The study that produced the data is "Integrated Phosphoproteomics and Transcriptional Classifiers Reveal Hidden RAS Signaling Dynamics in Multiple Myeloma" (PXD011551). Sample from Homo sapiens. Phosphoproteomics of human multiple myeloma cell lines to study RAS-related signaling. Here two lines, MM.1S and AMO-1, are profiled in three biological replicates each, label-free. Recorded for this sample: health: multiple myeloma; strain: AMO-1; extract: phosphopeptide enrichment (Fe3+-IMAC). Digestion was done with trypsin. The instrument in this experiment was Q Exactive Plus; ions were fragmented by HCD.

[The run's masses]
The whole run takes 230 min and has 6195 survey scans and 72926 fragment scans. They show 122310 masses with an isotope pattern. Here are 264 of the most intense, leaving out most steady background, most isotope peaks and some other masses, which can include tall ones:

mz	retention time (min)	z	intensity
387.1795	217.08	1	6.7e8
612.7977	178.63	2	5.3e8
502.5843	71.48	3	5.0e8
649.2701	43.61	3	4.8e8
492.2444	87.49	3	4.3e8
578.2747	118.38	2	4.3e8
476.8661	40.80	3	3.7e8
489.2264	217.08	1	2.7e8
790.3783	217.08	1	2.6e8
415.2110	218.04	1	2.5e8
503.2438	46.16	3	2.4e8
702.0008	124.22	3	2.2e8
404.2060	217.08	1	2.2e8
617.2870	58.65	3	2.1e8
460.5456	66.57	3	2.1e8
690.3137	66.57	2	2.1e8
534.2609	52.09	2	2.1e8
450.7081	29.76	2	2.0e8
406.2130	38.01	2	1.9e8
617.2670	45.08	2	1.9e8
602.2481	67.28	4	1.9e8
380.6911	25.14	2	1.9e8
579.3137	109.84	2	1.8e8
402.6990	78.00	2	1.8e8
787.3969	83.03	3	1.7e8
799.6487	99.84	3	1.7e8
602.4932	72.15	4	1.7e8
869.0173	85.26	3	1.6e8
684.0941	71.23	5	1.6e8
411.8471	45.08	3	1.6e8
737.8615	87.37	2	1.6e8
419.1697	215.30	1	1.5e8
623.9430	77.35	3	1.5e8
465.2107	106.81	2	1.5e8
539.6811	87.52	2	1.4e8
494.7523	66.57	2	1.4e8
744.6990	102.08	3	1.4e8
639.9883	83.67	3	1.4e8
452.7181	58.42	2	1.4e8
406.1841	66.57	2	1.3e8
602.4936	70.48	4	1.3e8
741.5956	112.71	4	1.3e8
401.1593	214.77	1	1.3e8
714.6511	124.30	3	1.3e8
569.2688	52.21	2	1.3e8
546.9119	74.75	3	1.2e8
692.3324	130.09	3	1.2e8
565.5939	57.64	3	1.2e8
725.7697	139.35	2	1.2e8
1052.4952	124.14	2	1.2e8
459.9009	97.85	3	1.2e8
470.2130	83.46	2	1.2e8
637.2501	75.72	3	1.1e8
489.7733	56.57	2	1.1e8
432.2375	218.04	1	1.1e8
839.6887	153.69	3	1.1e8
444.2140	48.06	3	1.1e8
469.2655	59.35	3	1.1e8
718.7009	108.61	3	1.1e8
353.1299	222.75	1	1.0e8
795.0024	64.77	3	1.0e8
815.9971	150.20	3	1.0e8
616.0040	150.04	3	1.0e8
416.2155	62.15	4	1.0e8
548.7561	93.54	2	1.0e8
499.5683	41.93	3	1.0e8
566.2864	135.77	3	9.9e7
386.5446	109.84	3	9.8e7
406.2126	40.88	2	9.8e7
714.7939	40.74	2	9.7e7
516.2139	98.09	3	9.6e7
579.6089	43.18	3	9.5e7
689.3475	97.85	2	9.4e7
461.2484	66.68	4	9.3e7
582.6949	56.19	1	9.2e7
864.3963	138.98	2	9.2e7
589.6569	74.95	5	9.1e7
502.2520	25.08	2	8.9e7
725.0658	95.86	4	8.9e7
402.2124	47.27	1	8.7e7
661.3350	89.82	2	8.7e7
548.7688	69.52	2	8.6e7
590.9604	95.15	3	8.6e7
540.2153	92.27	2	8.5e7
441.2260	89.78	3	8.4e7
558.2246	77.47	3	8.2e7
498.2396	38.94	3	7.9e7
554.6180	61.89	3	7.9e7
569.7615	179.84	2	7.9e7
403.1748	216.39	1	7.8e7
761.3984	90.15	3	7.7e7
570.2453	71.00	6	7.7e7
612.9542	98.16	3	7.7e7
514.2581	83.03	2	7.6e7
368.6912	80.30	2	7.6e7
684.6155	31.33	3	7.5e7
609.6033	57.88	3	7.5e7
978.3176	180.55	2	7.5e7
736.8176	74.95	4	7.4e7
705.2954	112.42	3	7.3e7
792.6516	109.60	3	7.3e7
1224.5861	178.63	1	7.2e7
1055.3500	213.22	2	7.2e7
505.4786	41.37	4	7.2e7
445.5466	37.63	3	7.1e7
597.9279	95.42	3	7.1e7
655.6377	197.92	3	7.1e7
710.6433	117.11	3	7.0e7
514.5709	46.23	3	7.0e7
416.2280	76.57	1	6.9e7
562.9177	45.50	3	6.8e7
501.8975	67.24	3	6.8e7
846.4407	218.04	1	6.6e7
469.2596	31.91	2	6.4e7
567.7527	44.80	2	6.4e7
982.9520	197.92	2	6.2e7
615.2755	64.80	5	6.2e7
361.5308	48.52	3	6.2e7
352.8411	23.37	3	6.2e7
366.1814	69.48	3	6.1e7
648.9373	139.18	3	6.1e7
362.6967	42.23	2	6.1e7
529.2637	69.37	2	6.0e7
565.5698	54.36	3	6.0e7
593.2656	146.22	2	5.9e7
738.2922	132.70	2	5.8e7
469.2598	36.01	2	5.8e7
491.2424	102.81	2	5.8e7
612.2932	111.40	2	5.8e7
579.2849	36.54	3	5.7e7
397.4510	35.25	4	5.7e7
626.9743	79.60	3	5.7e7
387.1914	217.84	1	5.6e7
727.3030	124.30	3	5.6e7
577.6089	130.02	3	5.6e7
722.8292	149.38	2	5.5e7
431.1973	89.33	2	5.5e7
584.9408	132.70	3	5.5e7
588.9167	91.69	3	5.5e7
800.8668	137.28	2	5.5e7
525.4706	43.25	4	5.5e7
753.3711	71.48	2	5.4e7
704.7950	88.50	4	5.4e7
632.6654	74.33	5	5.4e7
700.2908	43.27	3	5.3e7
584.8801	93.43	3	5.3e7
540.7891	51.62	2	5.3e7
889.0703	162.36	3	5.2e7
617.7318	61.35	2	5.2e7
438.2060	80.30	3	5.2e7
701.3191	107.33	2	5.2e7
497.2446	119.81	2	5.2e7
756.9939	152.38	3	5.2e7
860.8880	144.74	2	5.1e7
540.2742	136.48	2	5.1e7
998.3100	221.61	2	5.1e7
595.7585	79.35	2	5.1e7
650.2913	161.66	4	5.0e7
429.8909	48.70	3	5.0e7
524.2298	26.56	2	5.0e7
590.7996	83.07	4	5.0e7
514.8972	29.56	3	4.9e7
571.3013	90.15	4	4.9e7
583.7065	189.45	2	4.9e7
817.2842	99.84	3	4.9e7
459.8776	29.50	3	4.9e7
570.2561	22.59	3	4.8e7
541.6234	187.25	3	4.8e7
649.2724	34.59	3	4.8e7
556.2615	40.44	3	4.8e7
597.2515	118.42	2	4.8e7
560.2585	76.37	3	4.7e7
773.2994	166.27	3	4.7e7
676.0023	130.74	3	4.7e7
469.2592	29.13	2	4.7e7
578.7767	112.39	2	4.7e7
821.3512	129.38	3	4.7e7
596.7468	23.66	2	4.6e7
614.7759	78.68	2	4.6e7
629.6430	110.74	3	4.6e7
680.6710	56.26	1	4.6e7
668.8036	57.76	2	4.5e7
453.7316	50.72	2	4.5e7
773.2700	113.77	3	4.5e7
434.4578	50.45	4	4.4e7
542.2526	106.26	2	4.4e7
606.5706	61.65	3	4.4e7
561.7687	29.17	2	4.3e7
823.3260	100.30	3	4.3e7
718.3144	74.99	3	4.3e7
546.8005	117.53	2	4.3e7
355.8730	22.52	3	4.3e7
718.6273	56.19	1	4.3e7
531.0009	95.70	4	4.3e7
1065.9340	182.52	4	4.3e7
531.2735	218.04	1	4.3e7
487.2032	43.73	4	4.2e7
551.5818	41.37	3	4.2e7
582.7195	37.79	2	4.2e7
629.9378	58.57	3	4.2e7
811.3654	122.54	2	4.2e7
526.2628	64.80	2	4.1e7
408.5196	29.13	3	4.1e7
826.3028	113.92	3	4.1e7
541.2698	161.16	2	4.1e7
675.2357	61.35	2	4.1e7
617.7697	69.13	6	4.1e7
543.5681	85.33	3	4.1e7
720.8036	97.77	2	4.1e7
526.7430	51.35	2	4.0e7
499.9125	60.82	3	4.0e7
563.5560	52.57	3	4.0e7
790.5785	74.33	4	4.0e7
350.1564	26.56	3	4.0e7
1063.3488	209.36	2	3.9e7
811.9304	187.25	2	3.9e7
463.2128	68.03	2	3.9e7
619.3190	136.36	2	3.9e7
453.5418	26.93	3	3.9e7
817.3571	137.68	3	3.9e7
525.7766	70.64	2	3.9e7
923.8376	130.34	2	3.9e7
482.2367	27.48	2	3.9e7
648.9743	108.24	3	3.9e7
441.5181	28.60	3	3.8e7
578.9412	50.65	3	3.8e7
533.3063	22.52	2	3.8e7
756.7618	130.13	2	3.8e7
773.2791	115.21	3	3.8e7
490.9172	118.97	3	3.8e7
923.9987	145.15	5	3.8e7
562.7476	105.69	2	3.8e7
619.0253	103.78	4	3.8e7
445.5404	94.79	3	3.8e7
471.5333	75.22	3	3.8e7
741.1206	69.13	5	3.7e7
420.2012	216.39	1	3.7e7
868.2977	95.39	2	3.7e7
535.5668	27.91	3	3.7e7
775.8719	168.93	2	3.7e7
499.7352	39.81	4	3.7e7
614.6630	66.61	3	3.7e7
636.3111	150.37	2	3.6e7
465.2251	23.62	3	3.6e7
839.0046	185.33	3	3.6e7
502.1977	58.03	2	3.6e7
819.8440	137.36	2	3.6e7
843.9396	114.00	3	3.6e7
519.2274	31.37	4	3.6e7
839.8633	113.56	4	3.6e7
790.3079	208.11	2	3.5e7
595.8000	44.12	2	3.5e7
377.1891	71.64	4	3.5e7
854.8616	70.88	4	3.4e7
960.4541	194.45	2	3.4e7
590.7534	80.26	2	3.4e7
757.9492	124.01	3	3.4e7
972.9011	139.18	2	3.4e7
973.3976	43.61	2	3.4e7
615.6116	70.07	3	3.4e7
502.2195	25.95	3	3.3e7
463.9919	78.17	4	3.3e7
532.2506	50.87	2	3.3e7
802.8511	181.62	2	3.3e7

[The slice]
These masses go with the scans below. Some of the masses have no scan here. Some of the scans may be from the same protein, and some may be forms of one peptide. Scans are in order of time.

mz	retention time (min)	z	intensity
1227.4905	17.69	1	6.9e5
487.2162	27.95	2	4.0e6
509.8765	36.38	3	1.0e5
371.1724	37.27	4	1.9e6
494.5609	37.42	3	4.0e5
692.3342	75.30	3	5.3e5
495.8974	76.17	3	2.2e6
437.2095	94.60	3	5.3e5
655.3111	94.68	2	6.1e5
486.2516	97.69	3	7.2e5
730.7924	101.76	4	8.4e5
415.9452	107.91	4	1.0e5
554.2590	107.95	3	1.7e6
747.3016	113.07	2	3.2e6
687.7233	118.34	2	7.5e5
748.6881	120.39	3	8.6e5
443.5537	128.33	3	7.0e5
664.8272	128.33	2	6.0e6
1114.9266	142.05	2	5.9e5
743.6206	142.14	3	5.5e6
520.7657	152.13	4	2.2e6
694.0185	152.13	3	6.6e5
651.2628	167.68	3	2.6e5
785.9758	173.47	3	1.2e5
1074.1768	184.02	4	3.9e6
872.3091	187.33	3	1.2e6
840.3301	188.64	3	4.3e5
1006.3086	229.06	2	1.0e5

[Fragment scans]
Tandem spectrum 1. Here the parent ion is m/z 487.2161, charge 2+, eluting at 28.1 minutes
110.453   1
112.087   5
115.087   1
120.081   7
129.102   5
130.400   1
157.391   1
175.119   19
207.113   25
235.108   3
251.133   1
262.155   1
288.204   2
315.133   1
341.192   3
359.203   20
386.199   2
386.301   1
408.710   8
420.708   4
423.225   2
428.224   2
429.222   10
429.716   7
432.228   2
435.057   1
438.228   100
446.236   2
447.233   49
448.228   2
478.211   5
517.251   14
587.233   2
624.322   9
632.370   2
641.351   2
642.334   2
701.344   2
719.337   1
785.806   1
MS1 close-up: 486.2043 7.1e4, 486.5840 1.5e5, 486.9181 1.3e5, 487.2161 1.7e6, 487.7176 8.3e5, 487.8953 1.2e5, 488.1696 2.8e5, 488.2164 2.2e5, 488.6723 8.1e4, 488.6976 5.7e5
Fragment annotation:
y1+ 175.119
y3+ 359.203
b2+ 235.108
b4+ 448.228
y3-H2O+ 341.192
y4-H3PO4+ 428.224
y6-H3PO4+ 641.351
b5-H3PO4+ 517.251
a2+ 207.113
parent-H3PO4++ 438.228
parent-H2O++ 478.211
imm. R-NH3 112.087
imm. F 120.081
Possible identities:
- SFGRS[Phospho]PSR (confidence 0.98)
From: Zinc finger C3H1 domain-containing protein (ZFC3H1, O60293)

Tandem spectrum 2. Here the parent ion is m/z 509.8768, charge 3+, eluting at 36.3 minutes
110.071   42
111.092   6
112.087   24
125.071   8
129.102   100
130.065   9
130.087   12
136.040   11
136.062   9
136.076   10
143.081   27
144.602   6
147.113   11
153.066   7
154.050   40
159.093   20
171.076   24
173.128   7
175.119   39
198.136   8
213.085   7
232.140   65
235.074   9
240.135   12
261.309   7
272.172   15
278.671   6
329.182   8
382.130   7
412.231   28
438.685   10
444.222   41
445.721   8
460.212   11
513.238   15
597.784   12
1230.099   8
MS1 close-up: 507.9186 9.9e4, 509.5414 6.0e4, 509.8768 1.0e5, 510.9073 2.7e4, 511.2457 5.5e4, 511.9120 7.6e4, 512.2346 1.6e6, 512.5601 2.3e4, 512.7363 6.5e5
Fragment annotation:
y1+ 175.119
y2+ 232.140
y4+ 444.222
y7++ 438.685
b2+ 235.074
y5-H3PO4+ 513.238
y10-H3PO4++ 597.784
b2-CH4SO+ 171.076
imm. H 110.071
imm. R-NH3 112.087
imm. W 159.093
Possible identities:
- SM[Oxidation]WTEHKS[Phospho]PDGR selected as M+1 (confidence 0.85)
From: Pre-mRNA-processing factor 40 homolog A (PRPF40A, O75400)

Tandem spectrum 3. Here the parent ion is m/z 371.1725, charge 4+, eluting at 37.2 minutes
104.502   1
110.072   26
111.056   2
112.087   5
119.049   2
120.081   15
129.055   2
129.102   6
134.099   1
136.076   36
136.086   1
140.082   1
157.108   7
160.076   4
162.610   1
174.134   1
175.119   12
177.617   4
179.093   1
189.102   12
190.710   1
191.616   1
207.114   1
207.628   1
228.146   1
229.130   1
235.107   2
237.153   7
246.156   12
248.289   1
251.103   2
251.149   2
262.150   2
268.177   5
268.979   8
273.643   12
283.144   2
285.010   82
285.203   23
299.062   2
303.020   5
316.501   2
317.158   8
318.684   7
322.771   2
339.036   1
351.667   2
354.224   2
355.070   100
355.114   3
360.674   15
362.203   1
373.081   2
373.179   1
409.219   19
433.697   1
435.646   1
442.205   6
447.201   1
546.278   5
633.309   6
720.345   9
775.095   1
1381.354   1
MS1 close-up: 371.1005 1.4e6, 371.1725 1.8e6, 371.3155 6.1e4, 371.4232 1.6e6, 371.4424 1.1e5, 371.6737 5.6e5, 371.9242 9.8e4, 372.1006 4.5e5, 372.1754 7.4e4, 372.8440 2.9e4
Fragment annotation:
y1+ 175.119
y2+ 246.156
y3+ 409.219
y4+ 546.278
y4++ 273.643
y5+ 633.309
y5++ 317.158
y6+ 720.345
y6++ 360.674
y7++ 442.205
b2+ 285.203
y1-H2O+ 157.108
y2-H2O+ 228.146
y2-NH3+ 229.130
y6-H2O++ 351.667
y7-NH3++ 433.697
b2-NH3+ 268.177
b2-H2O++ 134.099
b3-H3PO4+ 354.224
b3-H3PO4++ 177.617
b4-H3PO4++ 251.149
int(YA-CO) 207.114
int(YA) 235.107
int(YS) 251.103
imm. H 110.072
imm. R-NH3 112.087
imm. F 120.081
imm. Y 136.076
Possible identities:
- RKS[Phospho]FYSSHYAR (confidence 0.99)
From: Periphilin-1 (PPHLN1, Q8NEY8)

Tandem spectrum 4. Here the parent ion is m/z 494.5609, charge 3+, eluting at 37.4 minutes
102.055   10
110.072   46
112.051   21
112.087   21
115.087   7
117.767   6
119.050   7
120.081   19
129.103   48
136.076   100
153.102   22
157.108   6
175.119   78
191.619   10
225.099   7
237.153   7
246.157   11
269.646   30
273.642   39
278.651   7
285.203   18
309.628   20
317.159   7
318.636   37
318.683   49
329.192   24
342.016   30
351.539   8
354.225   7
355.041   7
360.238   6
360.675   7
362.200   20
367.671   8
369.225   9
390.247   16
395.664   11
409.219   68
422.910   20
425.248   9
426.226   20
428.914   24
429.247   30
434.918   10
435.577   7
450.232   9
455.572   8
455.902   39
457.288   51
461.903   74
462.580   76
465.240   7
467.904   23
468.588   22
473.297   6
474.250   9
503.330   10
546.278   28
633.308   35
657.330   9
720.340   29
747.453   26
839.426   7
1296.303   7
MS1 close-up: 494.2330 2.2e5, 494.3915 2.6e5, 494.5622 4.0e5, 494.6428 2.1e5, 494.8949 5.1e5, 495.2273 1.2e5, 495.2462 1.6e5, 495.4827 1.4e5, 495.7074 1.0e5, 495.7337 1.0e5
Same neutral mass as scan 3, at another charge and at about the same time. Shared peaks include scan 3's y2+, y3+, y4+, y4++, y5+, y5++, y6+ and y6++.
Fragment annotation:
y1+ 175.119
y2+ 246.157
y3+ 409.219
y4+ 546.278
y4++ 273.642
y5+ 633.308
y5++ 317.159
y6+ 720.340
y6++ 360.675
b2+ 285.203
y1-H2O+ 157.108
b3-H3PO4+ 354.225
parent-H3PO4+++ 461.903
imm. H 110.072
imm. R-NH3 112.087
imm. F 120.081
imm. Y 136.076
Possible identities:
- RKS[Phospho]FYSSHYAR (confidence 0.60)
- RKSFY[Phospho]SSHYAR (confidence 0.35)
From: Periphilin-1 (PPHLN1, Q8NEY8)

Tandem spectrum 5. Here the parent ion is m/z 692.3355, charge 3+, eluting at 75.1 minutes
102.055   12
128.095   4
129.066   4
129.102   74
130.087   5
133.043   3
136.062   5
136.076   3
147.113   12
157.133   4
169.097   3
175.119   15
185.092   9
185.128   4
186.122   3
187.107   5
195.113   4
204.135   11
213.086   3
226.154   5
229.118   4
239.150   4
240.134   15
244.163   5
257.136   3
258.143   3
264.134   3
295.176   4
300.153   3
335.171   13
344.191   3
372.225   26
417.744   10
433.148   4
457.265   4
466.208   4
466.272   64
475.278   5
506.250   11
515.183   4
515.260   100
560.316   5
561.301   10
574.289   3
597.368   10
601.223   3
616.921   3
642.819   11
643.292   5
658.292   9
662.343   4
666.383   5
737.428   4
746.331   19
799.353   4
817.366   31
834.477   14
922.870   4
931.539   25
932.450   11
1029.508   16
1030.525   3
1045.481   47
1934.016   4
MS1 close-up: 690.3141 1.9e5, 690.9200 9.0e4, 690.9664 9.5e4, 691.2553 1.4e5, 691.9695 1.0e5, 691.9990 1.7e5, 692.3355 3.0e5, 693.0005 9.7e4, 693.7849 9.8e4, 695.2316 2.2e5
Fragment annotation:
y1+ 147.113
y2+ 204.135
y4+ 372.225
y6+ 597.368
y9+ 932.450
y10+ 1029.508
y10++ 515.260
b3+ 344.191
b5+ 574.289
b7+ 746.331
b8+ 817.366
b10+ 1045.481
y1-H2O+ 129.102
y1-NH3+ 130.087
y2-H2O+ 186.122
y2-NH3+ 187.107
y3-NH3+ 258.143
y7-H3PO4+ 666.383
y8-H3PO4+ 737.428
y9-H3PO4+ 834.477
y9-H3PO4++ 417.744
y10-H3PO4+ 931.539
y10-H3PO4++ 466.272
y10-H2O++ 506.250
b2-H2O+ 239.150
b2-NH3+ 240.134
b8-H2O+ 799.353
int(AG) 129.066
int(AL-CO) 157.133
int(PA) 169.097
int(DP-CO) 185.092
int(AL) 185.128
int(PP) 195.113
int(DP) 213.086
int(PK) 226.154
int(LD) 229.118
int(DAL) 300.153
int(PPAS[Phospho]) 433.148
int(PPAS[Phospho]PK) 658.292
imm. E 102.055
Possible identities:
- KQSTEGDALDPPAS[Phospho]PKPAGK selected as M+1 (confidence 0.99)
From: AT-rich interactive domain-containing protein 5A (ARID5A, Q03989)

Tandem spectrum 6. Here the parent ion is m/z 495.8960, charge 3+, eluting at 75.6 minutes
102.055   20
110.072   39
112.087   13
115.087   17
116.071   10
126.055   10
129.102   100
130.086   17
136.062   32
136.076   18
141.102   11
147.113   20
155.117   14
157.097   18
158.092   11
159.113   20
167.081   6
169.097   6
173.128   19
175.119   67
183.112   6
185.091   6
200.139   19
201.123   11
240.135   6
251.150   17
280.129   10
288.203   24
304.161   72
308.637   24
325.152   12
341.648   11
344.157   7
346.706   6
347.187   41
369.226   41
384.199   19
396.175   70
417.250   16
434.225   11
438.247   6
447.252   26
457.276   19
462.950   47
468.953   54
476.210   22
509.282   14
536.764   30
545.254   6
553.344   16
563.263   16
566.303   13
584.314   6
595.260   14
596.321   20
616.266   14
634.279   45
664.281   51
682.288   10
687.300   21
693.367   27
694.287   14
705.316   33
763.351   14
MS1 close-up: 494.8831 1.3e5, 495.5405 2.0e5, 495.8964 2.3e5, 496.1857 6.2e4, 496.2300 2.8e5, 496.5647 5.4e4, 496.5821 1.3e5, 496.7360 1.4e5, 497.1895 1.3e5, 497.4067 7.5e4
Fragment annotation:
y1+ 175.119
y2+ 304.161
y4+ 476.210
y6+ 634.279
y7+ 705.316
b5+ 595.260
b6+ 682.288
b6++ 341.648
y1-NH3+ 158.092
y5-H2O++ 280.129
y6-H2O+ 616.266
y6-H2O++ 308.637
y7-H2O+ 687.300
y7-H2O++ 344.157
b4-H3PO4+ 384.199
b6-H3PO4+ 584.314
b6-H2O+ 664.281
b7-H2O+ 763.351
imm. E 102.055
imm. R-NH3 112.087
Possible identities:
- SRS[Phospho]ALSVAGTGDER (confidence 0.65)
- S[Phospho]RSALSVAGTGDER (confidence 0.30)
From: Isoform 7 of 3',5'-cyclic-AMP phosphodiesterase 4A (PDE4A, P27815-7)

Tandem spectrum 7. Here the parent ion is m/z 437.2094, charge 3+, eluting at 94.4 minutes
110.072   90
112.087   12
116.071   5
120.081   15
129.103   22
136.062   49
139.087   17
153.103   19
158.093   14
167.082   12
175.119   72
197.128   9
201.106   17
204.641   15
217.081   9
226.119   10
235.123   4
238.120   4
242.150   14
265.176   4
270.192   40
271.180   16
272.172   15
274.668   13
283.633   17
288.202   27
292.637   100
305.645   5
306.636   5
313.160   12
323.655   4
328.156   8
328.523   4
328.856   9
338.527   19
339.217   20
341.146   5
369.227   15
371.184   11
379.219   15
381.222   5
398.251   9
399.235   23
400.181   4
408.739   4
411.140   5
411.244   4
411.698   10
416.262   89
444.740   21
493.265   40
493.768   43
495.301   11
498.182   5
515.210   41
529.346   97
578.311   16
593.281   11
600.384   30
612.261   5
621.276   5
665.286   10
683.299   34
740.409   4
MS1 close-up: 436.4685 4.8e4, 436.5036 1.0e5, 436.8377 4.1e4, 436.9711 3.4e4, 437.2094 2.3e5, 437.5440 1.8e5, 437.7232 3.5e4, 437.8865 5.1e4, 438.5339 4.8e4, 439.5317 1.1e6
Fragment annotation:
y1+ 175.119
y2+ 288.202
y3+ 416.262
y4+ 529.346
y4++ 265.176
y5+ 600.384
y1-NH3+ 158.093
y2-H2O+ 270.192
y3-H2O+ 398.251
y3-NH3+ 399.235
b2-H2O+ 226.119
b5-H3PO4+ 515.210
b6-H3PO4+ 612.261
b6-H3PO4++ 306.636
b7-H3PO4+ 683.299
imm. R-NH3 112.087
Possible identities:
- DKSDS[Phospho]PAIQLR (confidence 0.90)
- DKS[Phospho]DSPAIQLR (confidence 0.10)
From: Paired amphipathic helix protein Sin3a (SIN3A, Q96ST3)

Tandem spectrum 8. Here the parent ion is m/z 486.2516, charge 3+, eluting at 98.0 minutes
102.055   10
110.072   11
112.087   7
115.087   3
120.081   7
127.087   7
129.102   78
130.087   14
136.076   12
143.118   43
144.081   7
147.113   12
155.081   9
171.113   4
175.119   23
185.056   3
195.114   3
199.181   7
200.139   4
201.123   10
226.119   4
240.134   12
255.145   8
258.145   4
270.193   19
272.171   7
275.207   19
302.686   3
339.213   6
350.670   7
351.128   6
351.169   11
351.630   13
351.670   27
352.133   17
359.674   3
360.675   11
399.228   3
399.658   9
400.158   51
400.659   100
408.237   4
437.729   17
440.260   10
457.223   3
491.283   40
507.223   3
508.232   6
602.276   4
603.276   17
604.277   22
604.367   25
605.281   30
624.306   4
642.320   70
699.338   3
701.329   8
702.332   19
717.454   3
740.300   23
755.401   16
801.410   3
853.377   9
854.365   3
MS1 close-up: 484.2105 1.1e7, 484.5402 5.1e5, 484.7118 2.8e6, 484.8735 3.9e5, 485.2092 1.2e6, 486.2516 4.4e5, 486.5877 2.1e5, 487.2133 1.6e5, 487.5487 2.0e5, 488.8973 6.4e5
Fragment annotation:
y1+ 147.113
y2+ 275.207
y4+ 491.283
y5+ 604.367
y5++ 302.686
y6+ 717.454
b2+ 270.193
b6+ 740.300
b7+ 853.377
y1-H2O+ 129.102
y1-NH3+ 130.087
b2-NH3++ 127.087
b3-H3PO4+ 339.213
b4-H3PO4+ 440.260
b6-H3PO4+ 642.320
b7-H3PO4+ 755.401
imm. E 102.055
imm. R-NH3 112.087
Possible identities:
- RIS[Phospho]TSDILSEKK (confidence 0.50)
- RISTS[Phospho]DILSEKK (confidence 0.25)
- RIST[Phospho]SDILSEKK (confidence 0.20)
From: Zinc finger C3H1 domain-containing protein (ZFC3H1, O60293)

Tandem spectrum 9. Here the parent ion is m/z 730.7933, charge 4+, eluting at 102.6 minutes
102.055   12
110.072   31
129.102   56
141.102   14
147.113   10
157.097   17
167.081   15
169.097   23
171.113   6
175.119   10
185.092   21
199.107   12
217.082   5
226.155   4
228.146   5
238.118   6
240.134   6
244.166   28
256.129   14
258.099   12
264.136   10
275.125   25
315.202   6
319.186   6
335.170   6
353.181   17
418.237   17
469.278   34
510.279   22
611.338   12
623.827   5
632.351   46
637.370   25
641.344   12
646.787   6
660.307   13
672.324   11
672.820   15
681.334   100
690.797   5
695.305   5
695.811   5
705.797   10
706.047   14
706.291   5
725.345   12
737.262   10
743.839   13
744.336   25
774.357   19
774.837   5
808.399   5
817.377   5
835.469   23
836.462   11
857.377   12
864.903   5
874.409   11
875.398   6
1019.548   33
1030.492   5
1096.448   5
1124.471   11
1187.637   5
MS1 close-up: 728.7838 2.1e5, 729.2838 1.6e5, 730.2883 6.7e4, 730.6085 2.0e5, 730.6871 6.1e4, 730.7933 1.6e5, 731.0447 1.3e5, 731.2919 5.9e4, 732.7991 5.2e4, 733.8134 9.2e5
Fragment annotation:
y1+ 147.113
y2+ 244.166
y3+ 315.202
y8+ 874.409
y10+ 1030.492
y18+++ 695.305
b2+ 275.125
y1-H2O+ 129.102
y2-H2O+ 226.155
y8-NH3+ 857.377
y16-H3PO4++ 864.903
b6-H3PO4+ 737.262
parent-H3PO4++++ 705.797
imm. E 102.055
imm. H 110.072
parent-H3PO4++++ isotope 706.047
Possible identities:
- HHYDS[Phospho]DEKS[Phospho]ETRENGVTDDLDAPK selected as M+2 (confidence 0.65)
- HHYDS[Phospho]DEKSET[Phospho]RENGVTDDLDAPK selected as M+2 (confidence 0.20)
From: ATP-dependent RNA helicase DDX50 (DDX50, Q9BQ39)

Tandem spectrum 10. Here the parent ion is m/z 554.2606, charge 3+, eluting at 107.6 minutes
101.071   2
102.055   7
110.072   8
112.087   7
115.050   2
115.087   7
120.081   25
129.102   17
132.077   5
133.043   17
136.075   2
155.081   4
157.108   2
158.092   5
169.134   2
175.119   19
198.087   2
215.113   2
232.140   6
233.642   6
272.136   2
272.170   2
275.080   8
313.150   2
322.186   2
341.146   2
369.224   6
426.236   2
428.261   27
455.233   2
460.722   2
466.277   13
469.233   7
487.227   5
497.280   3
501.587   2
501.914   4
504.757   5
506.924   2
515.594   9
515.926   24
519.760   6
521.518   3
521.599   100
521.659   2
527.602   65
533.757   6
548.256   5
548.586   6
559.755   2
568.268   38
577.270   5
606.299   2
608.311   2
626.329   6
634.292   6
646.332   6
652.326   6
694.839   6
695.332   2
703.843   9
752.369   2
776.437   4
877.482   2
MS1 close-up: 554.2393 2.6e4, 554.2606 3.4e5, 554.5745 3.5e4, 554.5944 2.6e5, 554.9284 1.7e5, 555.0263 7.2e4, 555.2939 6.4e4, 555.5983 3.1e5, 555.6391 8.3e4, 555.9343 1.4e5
Fragment annotation:
y1+ 175.119
y2+ 232.140
y4+ 428.261
y11++ 695.332
b2+ 272.136
b4+ 487.227
b5+ 634.292
b7++ 469.233
b8++ 533.757
y1-H2O+ 157.108
y1-NH3+ 158.092
y2-NH3+ 215.113
y5-H3PO4+ 497.280
y6-H3PO4+ 626.329
y11-H3PO4++ 646.332
y12-H3PO4++ 703.843
b7-NH3++ 460.722
b9-H3PO4++ 568.268
b12-H3PO4++ 694.839
a5+ 606.299
parent-H3PO4+++ 521.599
parent-H2O+++ 548.256
parent-NH3+++ 548.586
imm. E 102.055
imm. R-NH3 112.087
imm. F 120.081
Possible identities:
- RDNTFFRES[Phospho]PVGR (confidence 0.99)
From: Periphilin-1 (PPHLN1, Q8NEY8)

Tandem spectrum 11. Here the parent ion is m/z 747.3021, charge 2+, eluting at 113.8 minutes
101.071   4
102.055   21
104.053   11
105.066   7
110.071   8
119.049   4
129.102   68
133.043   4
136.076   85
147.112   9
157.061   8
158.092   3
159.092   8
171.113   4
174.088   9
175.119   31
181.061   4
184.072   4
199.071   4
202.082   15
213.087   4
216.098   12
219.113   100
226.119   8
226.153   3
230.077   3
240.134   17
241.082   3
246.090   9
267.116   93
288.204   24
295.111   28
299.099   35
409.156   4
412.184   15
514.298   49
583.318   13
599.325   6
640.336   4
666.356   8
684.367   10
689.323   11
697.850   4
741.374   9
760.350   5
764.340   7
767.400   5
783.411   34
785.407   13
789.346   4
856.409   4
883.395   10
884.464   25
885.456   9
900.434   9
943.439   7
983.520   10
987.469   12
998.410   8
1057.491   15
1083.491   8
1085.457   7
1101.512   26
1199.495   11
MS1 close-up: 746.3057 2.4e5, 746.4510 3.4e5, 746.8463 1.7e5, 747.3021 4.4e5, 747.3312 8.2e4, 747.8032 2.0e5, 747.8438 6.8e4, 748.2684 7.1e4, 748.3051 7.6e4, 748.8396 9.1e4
Fragment annotation:
y1+ 175.119
y2+ 288.204
y4+ 514.298
y7+ 883.395
y8+ 998.410
y9+ 1085.457
y10+ 1199.495
b2+ 295.111
b3+ 409.156
y1-NH3+ 158.092
y5-H3PO4+ 583.318
y6-H3PO4+ 684.367
y6-H2O+ 764.340
y7-H3PO4+ 785.407
y8-H3PO4+ 900.434
y9-H3PO4+ 987.469
y10-H3PO4+ 1101.512
a2+ 267.116
int(NS-CO) 174.088
int(NS-H2O) 184.072
int(NS) 202.082
int(MN) 246.090
imm. E 102.055
imm. M 104.053
imm. Y 136.076
Possible identities:
- YMNSDTTS[Phospho]PELR (confidence 0.98)
From: Paired amphipathic helix protein Sin3a (SIN3A, Q96ST3)

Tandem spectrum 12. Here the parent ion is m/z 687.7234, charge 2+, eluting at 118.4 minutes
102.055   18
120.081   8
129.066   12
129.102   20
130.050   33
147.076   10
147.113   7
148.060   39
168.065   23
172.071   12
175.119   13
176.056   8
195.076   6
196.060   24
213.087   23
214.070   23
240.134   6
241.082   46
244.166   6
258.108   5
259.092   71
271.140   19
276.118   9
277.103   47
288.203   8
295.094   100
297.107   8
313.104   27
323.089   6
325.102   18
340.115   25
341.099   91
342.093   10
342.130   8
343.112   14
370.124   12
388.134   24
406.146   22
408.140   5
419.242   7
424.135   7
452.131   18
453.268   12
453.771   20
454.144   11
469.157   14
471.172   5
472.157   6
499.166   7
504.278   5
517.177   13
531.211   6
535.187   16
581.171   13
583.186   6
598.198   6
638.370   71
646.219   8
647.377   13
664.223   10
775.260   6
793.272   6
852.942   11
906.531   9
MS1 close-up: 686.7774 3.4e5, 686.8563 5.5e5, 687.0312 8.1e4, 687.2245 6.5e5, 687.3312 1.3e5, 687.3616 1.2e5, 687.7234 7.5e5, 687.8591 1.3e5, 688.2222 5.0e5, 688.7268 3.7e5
Fragment annotation:
y1+ 147.113
b2+ 259.092
y1-H2O+ 129.102
b2-H2O+ 241.082
b3-H3PO4+ 342.130
b4-H3PO4+ 471.172
a1+ 102.055
Possible identities:
- EET[Phospho]EGET[Phospho]EYK (confidence 0.55)
- EETEGET[Phospho]EY[Phospho]K (confidence 0.25)
- EET[Phospho]EGETEY[Phospho]K (confidence 0.10)
From: Corepressor interacting with RBPJ 1 (CIR1, Q86X95)

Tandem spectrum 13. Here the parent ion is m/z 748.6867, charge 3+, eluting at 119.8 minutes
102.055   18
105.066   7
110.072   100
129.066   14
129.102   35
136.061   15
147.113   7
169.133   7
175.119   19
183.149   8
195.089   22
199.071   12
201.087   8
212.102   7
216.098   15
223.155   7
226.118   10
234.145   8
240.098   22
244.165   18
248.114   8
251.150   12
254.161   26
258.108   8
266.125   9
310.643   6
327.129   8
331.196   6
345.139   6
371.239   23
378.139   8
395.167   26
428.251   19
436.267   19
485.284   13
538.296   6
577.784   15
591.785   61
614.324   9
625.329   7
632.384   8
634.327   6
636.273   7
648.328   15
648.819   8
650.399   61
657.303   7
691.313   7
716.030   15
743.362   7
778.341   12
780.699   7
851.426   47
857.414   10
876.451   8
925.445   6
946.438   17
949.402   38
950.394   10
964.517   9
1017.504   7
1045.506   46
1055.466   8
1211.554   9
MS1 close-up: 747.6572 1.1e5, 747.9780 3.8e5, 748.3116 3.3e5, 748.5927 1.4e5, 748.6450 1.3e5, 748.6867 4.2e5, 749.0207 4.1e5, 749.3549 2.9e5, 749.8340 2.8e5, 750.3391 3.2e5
Fragment annotation:
y1+ 147.113
y2+ 244.165
y5+ 636.273
y8+ 949.402
y17++ 925.445
b2+ 195.089
b3+ 266.125
b4+ 395.167
b6++ 310.643
b7+ 691.313
b8+ 778.341
b10+ 946.438
b11+ 1045.506
b12++ 591.785
b13++ 648.328
y1-H2O+ 129.102
y5-H3PO4+ 538.296
y6-H3PO4+ 625.329
y8-H3PO4+ 851.426
y9-H3PO4+ 964.517
y17-H3PO4++ 876.451
b3-H2O+ 248.114
a11+ 1017.504
parent-H3PO4+++ 716.030
int(GA) 129.066
int(AE) 201.087
int(HL-CO) 223.155
int(PQ) 226.118
int(GAE-H2O) 240.098
int(HL) 251.150
int(GAE) 258.108
imm. E 102.055
imm. H 110.072
Possible identities:
- HGAEPQASPAVHLPESPQS[Phospho]PK (confidence 0.60)
- HGAEPQASPAVHLPES[Phospho]PQSPK (confidence 0.35)
From: AT-rich interactive domain-containing protein 5A (ARID5A, Q03989)

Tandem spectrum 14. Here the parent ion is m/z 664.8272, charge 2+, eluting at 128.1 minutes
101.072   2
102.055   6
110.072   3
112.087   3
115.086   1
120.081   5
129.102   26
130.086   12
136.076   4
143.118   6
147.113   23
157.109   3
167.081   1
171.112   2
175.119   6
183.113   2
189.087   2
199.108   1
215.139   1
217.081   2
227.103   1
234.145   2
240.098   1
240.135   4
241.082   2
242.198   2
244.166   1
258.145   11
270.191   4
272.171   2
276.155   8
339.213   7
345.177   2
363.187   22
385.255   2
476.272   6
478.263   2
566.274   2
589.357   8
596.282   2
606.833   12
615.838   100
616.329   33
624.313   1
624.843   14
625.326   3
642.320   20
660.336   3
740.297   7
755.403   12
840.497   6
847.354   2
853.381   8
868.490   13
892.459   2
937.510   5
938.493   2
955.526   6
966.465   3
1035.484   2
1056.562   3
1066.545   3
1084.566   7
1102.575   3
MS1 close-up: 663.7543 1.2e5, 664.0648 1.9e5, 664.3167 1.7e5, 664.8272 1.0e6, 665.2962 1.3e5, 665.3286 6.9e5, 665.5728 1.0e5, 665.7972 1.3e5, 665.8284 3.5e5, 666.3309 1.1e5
Fragment annotation:
y1+ 147.113
y2+ 276.155
y3+ 363.187
y4+ 476.272
y5+ 589.357
y8+ 892.459
b2+ 270.191
b6+ 740.297
b7+ 853.381
b8+ 966.465
y1-H2O+ 129.102
y1-NH3+ 130.086
y2-H2O+ 258.145
y3-H2O+ 345.177
b3-H3PO4+ 339.213
b6-H3PO4+ 642.320
b7-H3PO4+ 755.403
b8-H3PO4+ 868.490
b9-H3PO4+ 955.526
b9-H2O+ 1035.484
b9-H3PO4++ 478.263
b10-H3PO4+ 1084.566
a2+ 242.198
parent-H3PO4++ 615.838
int(TS) 189.087
int(SE) 217.081
imm. E 102.055
imm. R-NH3 112.087
Possible identities:
- RIS[Phospho]TSDILSEK (confidence 0.95)
From: Zinc finger C3H1 domain-containing protein (ZFC3H1, O60293)

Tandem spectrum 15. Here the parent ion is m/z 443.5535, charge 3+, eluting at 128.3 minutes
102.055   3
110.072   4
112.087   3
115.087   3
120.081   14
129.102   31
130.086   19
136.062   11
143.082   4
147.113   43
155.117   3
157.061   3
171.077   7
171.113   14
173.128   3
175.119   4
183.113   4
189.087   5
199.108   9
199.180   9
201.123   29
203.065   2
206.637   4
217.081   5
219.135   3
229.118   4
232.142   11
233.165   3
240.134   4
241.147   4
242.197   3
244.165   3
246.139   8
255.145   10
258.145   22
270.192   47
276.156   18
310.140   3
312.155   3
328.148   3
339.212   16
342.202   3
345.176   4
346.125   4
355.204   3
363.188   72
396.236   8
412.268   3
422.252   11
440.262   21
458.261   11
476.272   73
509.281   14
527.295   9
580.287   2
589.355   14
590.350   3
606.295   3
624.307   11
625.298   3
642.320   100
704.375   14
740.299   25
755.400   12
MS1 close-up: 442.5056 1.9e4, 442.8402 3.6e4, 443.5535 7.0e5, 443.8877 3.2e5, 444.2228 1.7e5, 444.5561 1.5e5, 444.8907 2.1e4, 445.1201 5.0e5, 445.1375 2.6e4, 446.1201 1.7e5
Same neutral mass as scan 14, at another charge and at about the same time. Shared peaks include that scan's b2+, b6+, y1+, y2+, y3+, y4+ and y5+.
Fragment annotation:
y1+ 147.113
y2+ 276.156
y3+ 363.188
y4+ 476.272
y5+ 589.355
b2+ 270.192
b6+ 740.299
y1-H2O+ 129.102
y1-NH3+ 130.086
y2-H2O+ 258.145
y3-H2O+ 345.176
y4-H2O+ 458.261
b3-H3PO4+ 339.212
b4-H3PO4+ 440.262
b5-H3PO4+ 527.295
b6-H3PO4+ 642.320
b7-H3PO4+ 755.400
a2+ 242.197
int(TS-H2O) 171.077
int(LS-CO) 173.128
int(LS-H2O) 183.113
int(TS) 189.087
int(LS) 201.123
int(SD) 203.065
int(SE) 217.081
int(DI) 229.118
int(DIL) 342.202
imm. E 102.055
imm. R-NH3 112.087
Possible identities:
- RIS[Phospho]TSDILSEK (confidence 0.80)
- RIST[Phospho]SDILSEK (confidence 0.10)
- RISTS[Phospho]DILSEK (confidence 0.05)
From: Zinc finger C3H1 domain-containing protein (ZFC3H1, O60293)

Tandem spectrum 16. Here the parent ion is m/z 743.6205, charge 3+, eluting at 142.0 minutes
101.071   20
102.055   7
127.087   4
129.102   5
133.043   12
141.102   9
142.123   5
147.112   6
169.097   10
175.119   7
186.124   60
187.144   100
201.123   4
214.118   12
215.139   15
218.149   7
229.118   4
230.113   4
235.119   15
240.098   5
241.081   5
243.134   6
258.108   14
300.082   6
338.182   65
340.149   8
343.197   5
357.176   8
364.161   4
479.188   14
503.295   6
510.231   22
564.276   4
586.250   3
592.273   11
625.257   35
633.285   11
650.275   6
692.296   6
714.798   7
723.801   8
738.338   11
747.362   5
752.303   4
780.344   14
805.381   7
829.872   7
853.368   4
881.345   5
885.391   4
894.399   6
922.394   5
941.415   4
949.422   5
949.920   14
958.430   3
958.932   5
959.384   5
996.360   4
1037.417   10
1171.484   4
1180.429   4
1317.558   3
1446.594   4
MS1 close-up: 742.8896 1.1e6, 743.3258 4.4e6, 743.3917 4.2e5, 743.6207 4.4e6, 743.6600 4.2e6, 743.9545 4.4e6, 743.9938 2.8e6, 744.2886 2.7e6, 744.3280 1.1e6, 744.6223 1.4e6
Fragment annotation:
y1+ 175.119
y2+ 338.182
y4+ 510.231
y5+ 625.257
y6+ 738.338
y7+ 853.368
b2+ 214.118
b6+ 692.296
b7+ 805.381
y8-H3PO4+ 922.394
y9-H3PO4+ 1037.417
y16-H3PO4++ 959.384
a2+ 186.124
int(PHE) 364.161
int(PHED) 479.188
int(PHEDI) 592.273
int(PHEDIC[Carbamidomethyl]) 752.303
imm. E 102.055
imm. C(cam) 133.043
Possible identities:
- NVPHEDIC[Carbamidomethyl]EDS[Phospho]DIDGDYR (confidence 0.99)
From: Importin subunit alpha-3 (KPNA4, O00629)

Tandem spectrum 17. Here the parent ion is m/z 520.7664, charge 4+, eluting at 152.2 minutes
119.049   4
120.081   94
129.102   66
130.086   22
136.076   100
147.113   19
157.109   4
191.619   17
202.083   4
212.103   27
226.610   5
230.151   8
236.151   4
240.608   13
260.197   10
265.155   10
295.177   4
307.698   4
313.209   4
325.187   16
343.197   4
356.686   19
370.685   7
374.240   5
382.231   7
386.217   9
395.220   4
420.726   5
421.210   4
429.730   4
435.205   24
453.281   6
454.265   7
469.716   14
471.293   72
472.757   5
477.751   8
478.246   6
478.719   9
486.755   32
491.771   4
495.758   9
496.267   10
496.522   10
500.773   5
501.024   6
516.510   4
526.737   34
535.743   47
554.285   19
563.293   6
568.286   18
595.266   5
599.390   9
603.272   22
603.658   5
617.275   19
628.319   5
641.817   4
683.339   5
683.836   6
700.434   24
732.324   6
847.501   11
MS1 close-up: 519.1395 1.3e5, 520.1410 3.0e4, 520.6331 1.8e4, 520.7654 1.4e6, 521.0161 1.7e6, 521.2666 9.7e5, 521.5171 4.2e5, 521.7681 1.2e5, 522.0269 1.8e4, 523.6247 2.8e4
Fragment annotation:
y1+ 147.113
y2+ 260.197
y3+ 374.240
y4+ 471.293
y4++ 236.151
y5+ 599.390
y6+ 700.434
y7+ 847.501
b2+ 313.209
b2++ 157.109
b3++ 240.608
b5++ 370.685
b6++ 435.205
b7++ 478.719
b8++ 535.743
b9++ 617.275
y1-H2O+ 129.102
y1-NH3+ 130.086
y4-H2O+ 453.281
y4-NH3+ 454.265
b3-H3PO4+ 382.231
b3-H3PO4++ 191.619
b4-H3PO4++ 265.155
b6-H3PO4++ 386.217
b7-H3PO4++ 429.730
b7-H2O++ 469.716
b8-H3PO4++ 486.755
b8-H2O++ 526.737
b9-H3PO4++ 568.286
b10-H3PO4++ 641.817
b11-H2O++ 732.324
parent-H3PO4++++ 496.267
parent-NH3++++ 516.510
int(SN) 202.083
int(PN) 212.103
int(TK) 230.151
int(PNL) 325.187
imm. F 120.081
imm. Y 136.076
parent-H3PO4++++ isotope 496.522
Possible identities:
- RRS[Phospho]FLESNYFTKPNLK (confidence 0.99)
From: Zinc finger C3H1 domain-containing protein (ZFC3H1, O60293)

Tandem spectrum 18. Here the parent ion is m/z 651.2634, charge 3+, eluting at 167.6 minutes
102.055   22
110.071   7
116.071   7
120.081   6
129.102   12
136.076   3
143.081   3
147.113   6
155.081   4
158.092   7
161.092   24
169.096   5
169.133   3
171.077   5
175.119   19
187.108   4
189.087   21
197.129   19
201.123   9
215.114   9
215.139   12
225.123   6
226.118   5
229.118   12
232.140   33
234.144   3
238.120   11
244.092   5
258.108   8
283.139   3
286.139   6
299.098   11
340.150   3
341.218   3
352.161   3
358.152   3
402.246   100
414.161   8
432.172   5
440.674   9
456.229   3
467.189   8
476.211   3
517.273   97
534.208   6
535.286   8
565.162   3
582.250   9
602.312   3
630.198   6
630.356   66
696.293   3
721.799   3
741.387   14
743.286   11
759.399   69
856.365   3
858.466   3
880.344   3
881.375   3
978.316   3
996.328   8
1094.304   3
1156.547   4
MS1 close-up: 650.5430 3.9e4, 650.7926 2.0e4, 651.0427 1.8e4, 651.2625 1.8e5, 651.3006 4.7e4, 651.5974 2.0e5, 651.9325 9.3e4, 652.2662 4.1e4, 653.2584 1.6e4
Fragment annotation:
y1+ 175.119
y2+ 232.140
y4+ 402.246
y5+ 517.273
y6+ 630.356
y7+ 759.399
y8+ 858.466
b2+ 189.087
b10+ 1094.304
y1-NH3+ 158.092
y2-NH3+ 215.114
y7-H2O+ 741.387
b2-H2O+ 171.077
b3-H2O+ 258.108
b5-H3PO4+ 432.172
b10-H3PO4+ 996.328
a2+ 161.092
int(PA) 169.096
int(VE-CO) 201.123
int(VE) 229.118
int(PAN) 283.139
int(IDG) 286.139
int(PANS[Phospho]D) 565.162
imm. E 102.055
Possible identities:
- TSSSS[Phospho]PANS[Phospho]DVEIDGIGR (confidence 0.65)
- TSSS[Phospho]SPANS[Phospho]DVEIDGIGR (confidence 0.15)
- TSS[Phospho]SSPANS[Phospho]DVEIDGIGR (confidence 0.15)
From: Zinc finger C3H1 domain-containing protein (ZFC3H1, O60293)

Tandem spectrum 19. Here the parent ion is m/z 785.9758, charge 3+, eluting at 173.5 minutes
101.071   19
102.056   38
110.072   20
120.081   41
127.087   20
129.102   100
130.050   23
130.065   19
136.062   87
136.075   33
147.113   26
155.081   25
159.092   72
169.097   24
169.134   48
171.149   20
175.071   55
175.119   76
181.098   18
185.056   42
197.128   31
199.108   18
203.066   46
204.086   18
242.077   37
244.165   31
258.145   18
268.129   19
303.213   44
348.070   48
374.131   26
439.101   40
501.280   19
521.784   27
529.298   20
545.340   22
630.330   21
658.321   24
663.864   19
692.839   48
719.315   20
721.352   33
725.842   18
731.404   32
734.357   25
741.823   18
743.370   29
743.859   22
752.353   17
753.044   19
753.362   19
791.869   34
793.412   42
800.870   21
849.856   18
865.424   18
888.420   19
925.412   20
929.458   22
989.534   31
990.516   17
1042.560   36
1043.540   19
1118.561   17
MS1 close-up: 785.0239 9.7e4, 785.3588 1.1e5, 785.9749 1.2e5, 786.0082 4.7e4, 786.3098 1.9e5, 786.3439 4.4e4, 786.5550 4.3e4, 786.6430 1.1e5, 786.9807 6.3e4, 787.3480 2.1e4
Fragment annotation:
y1+ 175.119
y2+ 303.213
y4+ 545.340
y6+ 731.404
b2+ 203.066
b4+ 374.131
y9-H3PO4+ 1042.560
y9-H3PO4++ 521.784
y12-H3PO4++ 658.321
y13-H3PO4++ 741.823
y15-H3PO4++ 849.856
b2-H2O+ 185.056
b3-H2O+ 242.077
a2+ 175.071
imm. E 102.056
imm. W 159.092
Possible identities:
- DSGNWDTS[Phospho]GSELS[Phospho]EGELEKR (confidence 0.85)
- DSGNWDTSGS[Phospho]ELS[Phospho]EGELEKR (confidence 0.10)
- DSGNWDT[Phospho]SGSELS[Phospho]EGELEKR (confidence 0.05)
From: Pre-mRNA-processing factor 40 homolog A (PRPF40A, O75400)

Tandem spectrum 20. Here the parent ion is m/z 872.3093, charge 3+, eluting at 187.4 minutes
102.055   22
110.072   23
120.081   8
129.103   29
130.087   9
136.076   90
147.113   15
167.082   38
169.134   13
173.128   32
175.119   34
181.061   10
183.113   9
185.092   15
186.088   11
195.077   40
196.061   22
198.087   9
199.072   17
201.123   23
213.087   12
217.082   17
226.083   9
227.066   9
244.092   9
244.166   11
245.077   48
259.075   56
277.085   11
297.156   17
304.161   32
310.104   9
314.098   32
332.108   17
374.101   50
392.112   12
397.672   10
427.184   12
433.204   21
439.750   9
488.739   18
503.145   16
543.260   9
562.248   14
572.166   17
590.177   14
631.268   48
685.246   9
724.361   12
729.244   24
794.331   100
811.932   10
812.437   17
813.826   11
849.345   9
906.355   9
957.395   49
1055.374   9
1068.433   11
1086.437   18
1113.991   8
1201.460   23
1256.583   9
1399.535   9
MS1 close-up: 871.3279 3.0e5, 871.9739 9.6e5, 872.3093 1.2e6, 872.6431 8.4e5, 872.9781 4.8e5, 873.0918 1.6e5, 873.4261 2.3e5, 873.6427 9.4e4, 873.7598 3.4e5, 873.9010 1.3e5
Fragment annotation:
y1+ 175.119
y2+ 304.161
y3+ 433.204
y4+ 562.248
y5+ 729.244
y7+ 1055.374
b2+ 277.085
b3+ 392.112
b8+ 906.355
y5-H3PO4+ 631.268
y6-H3PO4+ 794.331
y6-H3PO4++ 397.672
y7-H3PO4+ 957.395
y8-H3PO4+ 1086.437
y9-H3PO4+ 1201.460
b2-CH4SO+ 213.087
b2-H2O+ 259.075
b3-H2O+ 374.101
b4-H2O+ 503.145
b5-H2O+ 590.177
a1+ 102.055
int(SL-CO) 173.128
int(SL-H2O) 183.113
int(AN) 186.088
int(ES-H2O) 199.072
int(SL) 201.123
int(ES) 217.082
int(DE-H2O) 227.066
int(DE) 245.077
int(DES-H2O) 314.098
int(DES) 332.108
imm. Y 136.076
Possible identities:
- EM[Oxidation]DESLANLS[Phospho]EDEYYS[Phospho]EEER selected as M+1 (confidence 0.95)
From: Lysine-specific histone demethylase 1A (KDM1A, O60341)

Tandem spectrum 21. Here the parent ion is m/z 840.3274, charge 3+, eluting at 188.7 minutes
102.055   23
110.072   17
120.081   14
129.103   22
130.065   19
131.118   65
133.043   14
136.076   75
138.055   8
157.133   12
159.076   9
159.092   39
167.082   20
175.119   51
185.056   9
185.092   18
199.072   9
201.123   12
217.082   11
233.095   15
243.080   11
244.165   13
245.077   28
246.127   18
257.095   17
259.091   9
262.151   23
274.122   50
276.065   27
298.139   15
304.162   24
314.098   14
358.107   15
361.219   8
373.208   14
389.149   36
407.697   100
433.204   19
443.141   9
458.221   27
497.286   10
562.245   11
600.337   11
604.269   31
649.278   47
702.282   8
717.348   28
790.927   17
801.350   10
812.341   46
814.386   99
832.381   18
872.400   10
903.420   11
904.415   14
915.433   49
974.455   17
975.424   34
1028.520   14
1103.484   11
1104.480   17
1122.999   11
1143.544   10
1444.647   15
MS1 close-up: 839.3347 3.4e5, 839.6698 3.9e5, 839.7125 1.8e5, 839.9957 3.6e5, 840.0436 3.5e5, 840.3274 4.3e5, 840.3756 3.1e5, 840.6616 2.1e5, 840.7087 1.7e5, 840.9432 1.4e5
Fragment annotation:
y1+ 175.119
y2+ 304.162
y3+ 433.204
y4+ 562.245
y5+ 649.278
y6+ 812.341
b2-H2O+ 243.080
b3-H2O+ 358.107
a1+ 102.055
a2+ 233.095
imm. Y 136.076
Possible identities:
- EMDESLANLS[Phospho]EDEYYSEEER selected as M+1 (confidence 0.55)
- EMDES[Phospho]LANLSEDEYYSEEER selected as M+1 (confidence 0.20)
- EMDESLANLSEDEY[Phospho]YSEEER selected as M+1 (confidence 0.10)
From: Lysine-specific histone demethylase 1A (KDM1A, O60341)

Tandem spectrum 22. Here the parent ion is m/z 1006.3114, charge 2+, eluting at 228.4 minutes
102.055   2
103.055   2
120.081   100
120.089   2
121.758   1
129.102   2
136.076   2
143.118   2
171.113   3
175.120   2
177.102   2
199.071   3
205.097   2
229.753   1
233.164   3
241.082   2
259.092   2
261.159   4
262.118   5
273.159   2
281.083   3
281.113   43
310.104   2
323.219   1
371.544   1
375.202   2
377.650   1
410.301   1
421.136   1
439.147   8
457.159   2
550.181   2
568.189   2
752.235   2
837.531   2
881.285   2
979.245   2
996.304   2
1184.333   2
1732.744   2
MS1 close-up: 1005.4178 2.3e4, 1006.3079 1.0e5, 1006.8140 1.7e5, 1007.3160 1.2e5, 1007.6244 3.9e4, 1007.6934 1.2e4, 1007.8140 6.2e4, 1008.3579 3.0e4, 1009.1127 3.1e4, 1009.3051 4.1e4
Fragment annotation: nothing assigned
Possible identities: unidentified

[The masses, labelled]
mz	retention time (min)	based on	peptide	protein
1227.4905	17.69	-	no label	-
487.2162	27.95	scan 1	SFGRS[Phospho]PSR	ZFC3H1
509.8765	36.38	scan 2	SM[Oxidation]WTEHKS[Phospho]PDGR selected as M+1	PRPF40A
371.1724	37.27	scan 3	RKS[Phospho]FYSSHYAR	PPHLN1
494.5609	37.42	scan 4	RKS[Phospho]FYSSHYAR (site uncertain)	PPHLN1
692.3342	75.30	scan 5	KQSTEGDALDPPAS[Phospho]PKPAGK selected as M+1	ARID5A
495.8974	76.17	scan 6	SRS[Phospho]ALSVAGTGDER (site uncertain)	PDE4A
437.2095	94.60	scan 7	DKSDS[Phospho]PAIQLR (site uncertain)	SIN3A
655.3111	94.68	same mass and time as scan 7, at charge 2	DKSDS[Phospho]PAIQLR (site uncertain)	SIN3A
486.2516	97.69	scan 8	RIS[Phospho]TSDILSEKK (site uncertain)	ZFC3H1
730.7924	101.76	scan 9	HHYDS[Phospho]DEKS[Phospho]ETRENGVTDDLDAPK selected as M+2 (site uncertain)	DDX50
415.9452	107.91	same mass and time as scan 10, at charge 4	RDNTFFRES[Phospho]PVGR	PPHLN1
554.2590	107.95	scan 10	RDNTFFRES[Phospho]PVGR	PPHLN1
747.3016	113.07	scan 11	YMNSDTTS[Phospho]PELR	SIN3A
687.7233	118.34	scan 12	EET[Phospho]EGET[Phospho]EYK (site uncertain)	CIR1
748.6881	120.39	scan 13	HGAEPQASPAVHLPESPQS[Phospho]PK (site uncertain)	ARID5A
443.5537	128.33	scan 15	RIS[Phospho]TSDILSEK (site uncertain)	ZFC3H1
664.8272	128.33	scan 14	RIS[Phospho]TSDILSEK	ZFC3H1
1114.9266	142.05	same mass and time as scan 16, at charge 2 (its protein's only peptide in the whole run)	NVPHEDIC[Carbamidomethyl]EDS[Phospho]DIDGDYR	KPNA4 (rests on one peptide)
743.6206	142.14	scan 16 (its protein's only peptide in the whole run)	NVPHEDIC[Carbamidomethyl]EDS[Phospho]DIDGDYR	KPNA4 (rests on one peptide)
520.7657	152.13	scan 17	RRS[Phospho]FLESNYFTKPNLK	ZFC3H1
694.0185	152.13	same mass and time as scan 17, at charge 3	RRS[Phospho]FLESNYFTKPNLK	ZFC3H1
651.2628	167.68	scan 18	TSSSS[Phospho]PANS[Phospho]DVEIDGIGR (site uncertain)	ZFC3H1
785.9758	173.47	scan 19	DSGNWDTS[Phospho]GSELS[Phospho]EGELEKR (site uncertain)	PRPF40A
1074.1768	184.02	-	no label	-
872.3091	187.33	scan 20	EM[Oxidation]DESLANLS[Phospho]EDEYYS[Phospho]EEER selected as M+1	KDM1A
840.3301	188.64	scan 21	EMDESLANLS[Phospho]EDEYYSEEER selected as M+1 (site uncertain)	KDM1A
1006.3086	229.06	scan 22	no label	-

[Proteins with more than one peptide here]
- Scans 1, 8, 14, 15, 17 and 18: 5 peptides of Zinc finger C3H1 domain-containing protein (ZFC3H1, O60293). These scans cover residues 202-209, 350-361, 801-818 and 1044-1059 of its 1989 residues.
- Scans 2 and 19: 2 peptides of Pre-mRNA-processing factor 40 homolog A (PRPF40A, O75400). These scans cover residues 144-155 and 926-945 of its 957 residues.
- Scans 3, 4 and 10: 2 peptides of Periphilin-1 (PPHLN1, Q8NEY8). These scans cover residues 108-118 and 125-137 of its 458 residues.
- Scans 5 and 13: 2 peptides of AT-rich interactive domain-containing protein 5A (ARID5A, Q03989). These scans cover residues 10-29 and 282-302 of its 594 residues.
- Scans 7 and 11: 2 peptides of Paired amphipathic helix protein Sin3a (SIN3A, Q96ST3). These scans cover residues 936-946 and 1105-1116 of its 1273 residues.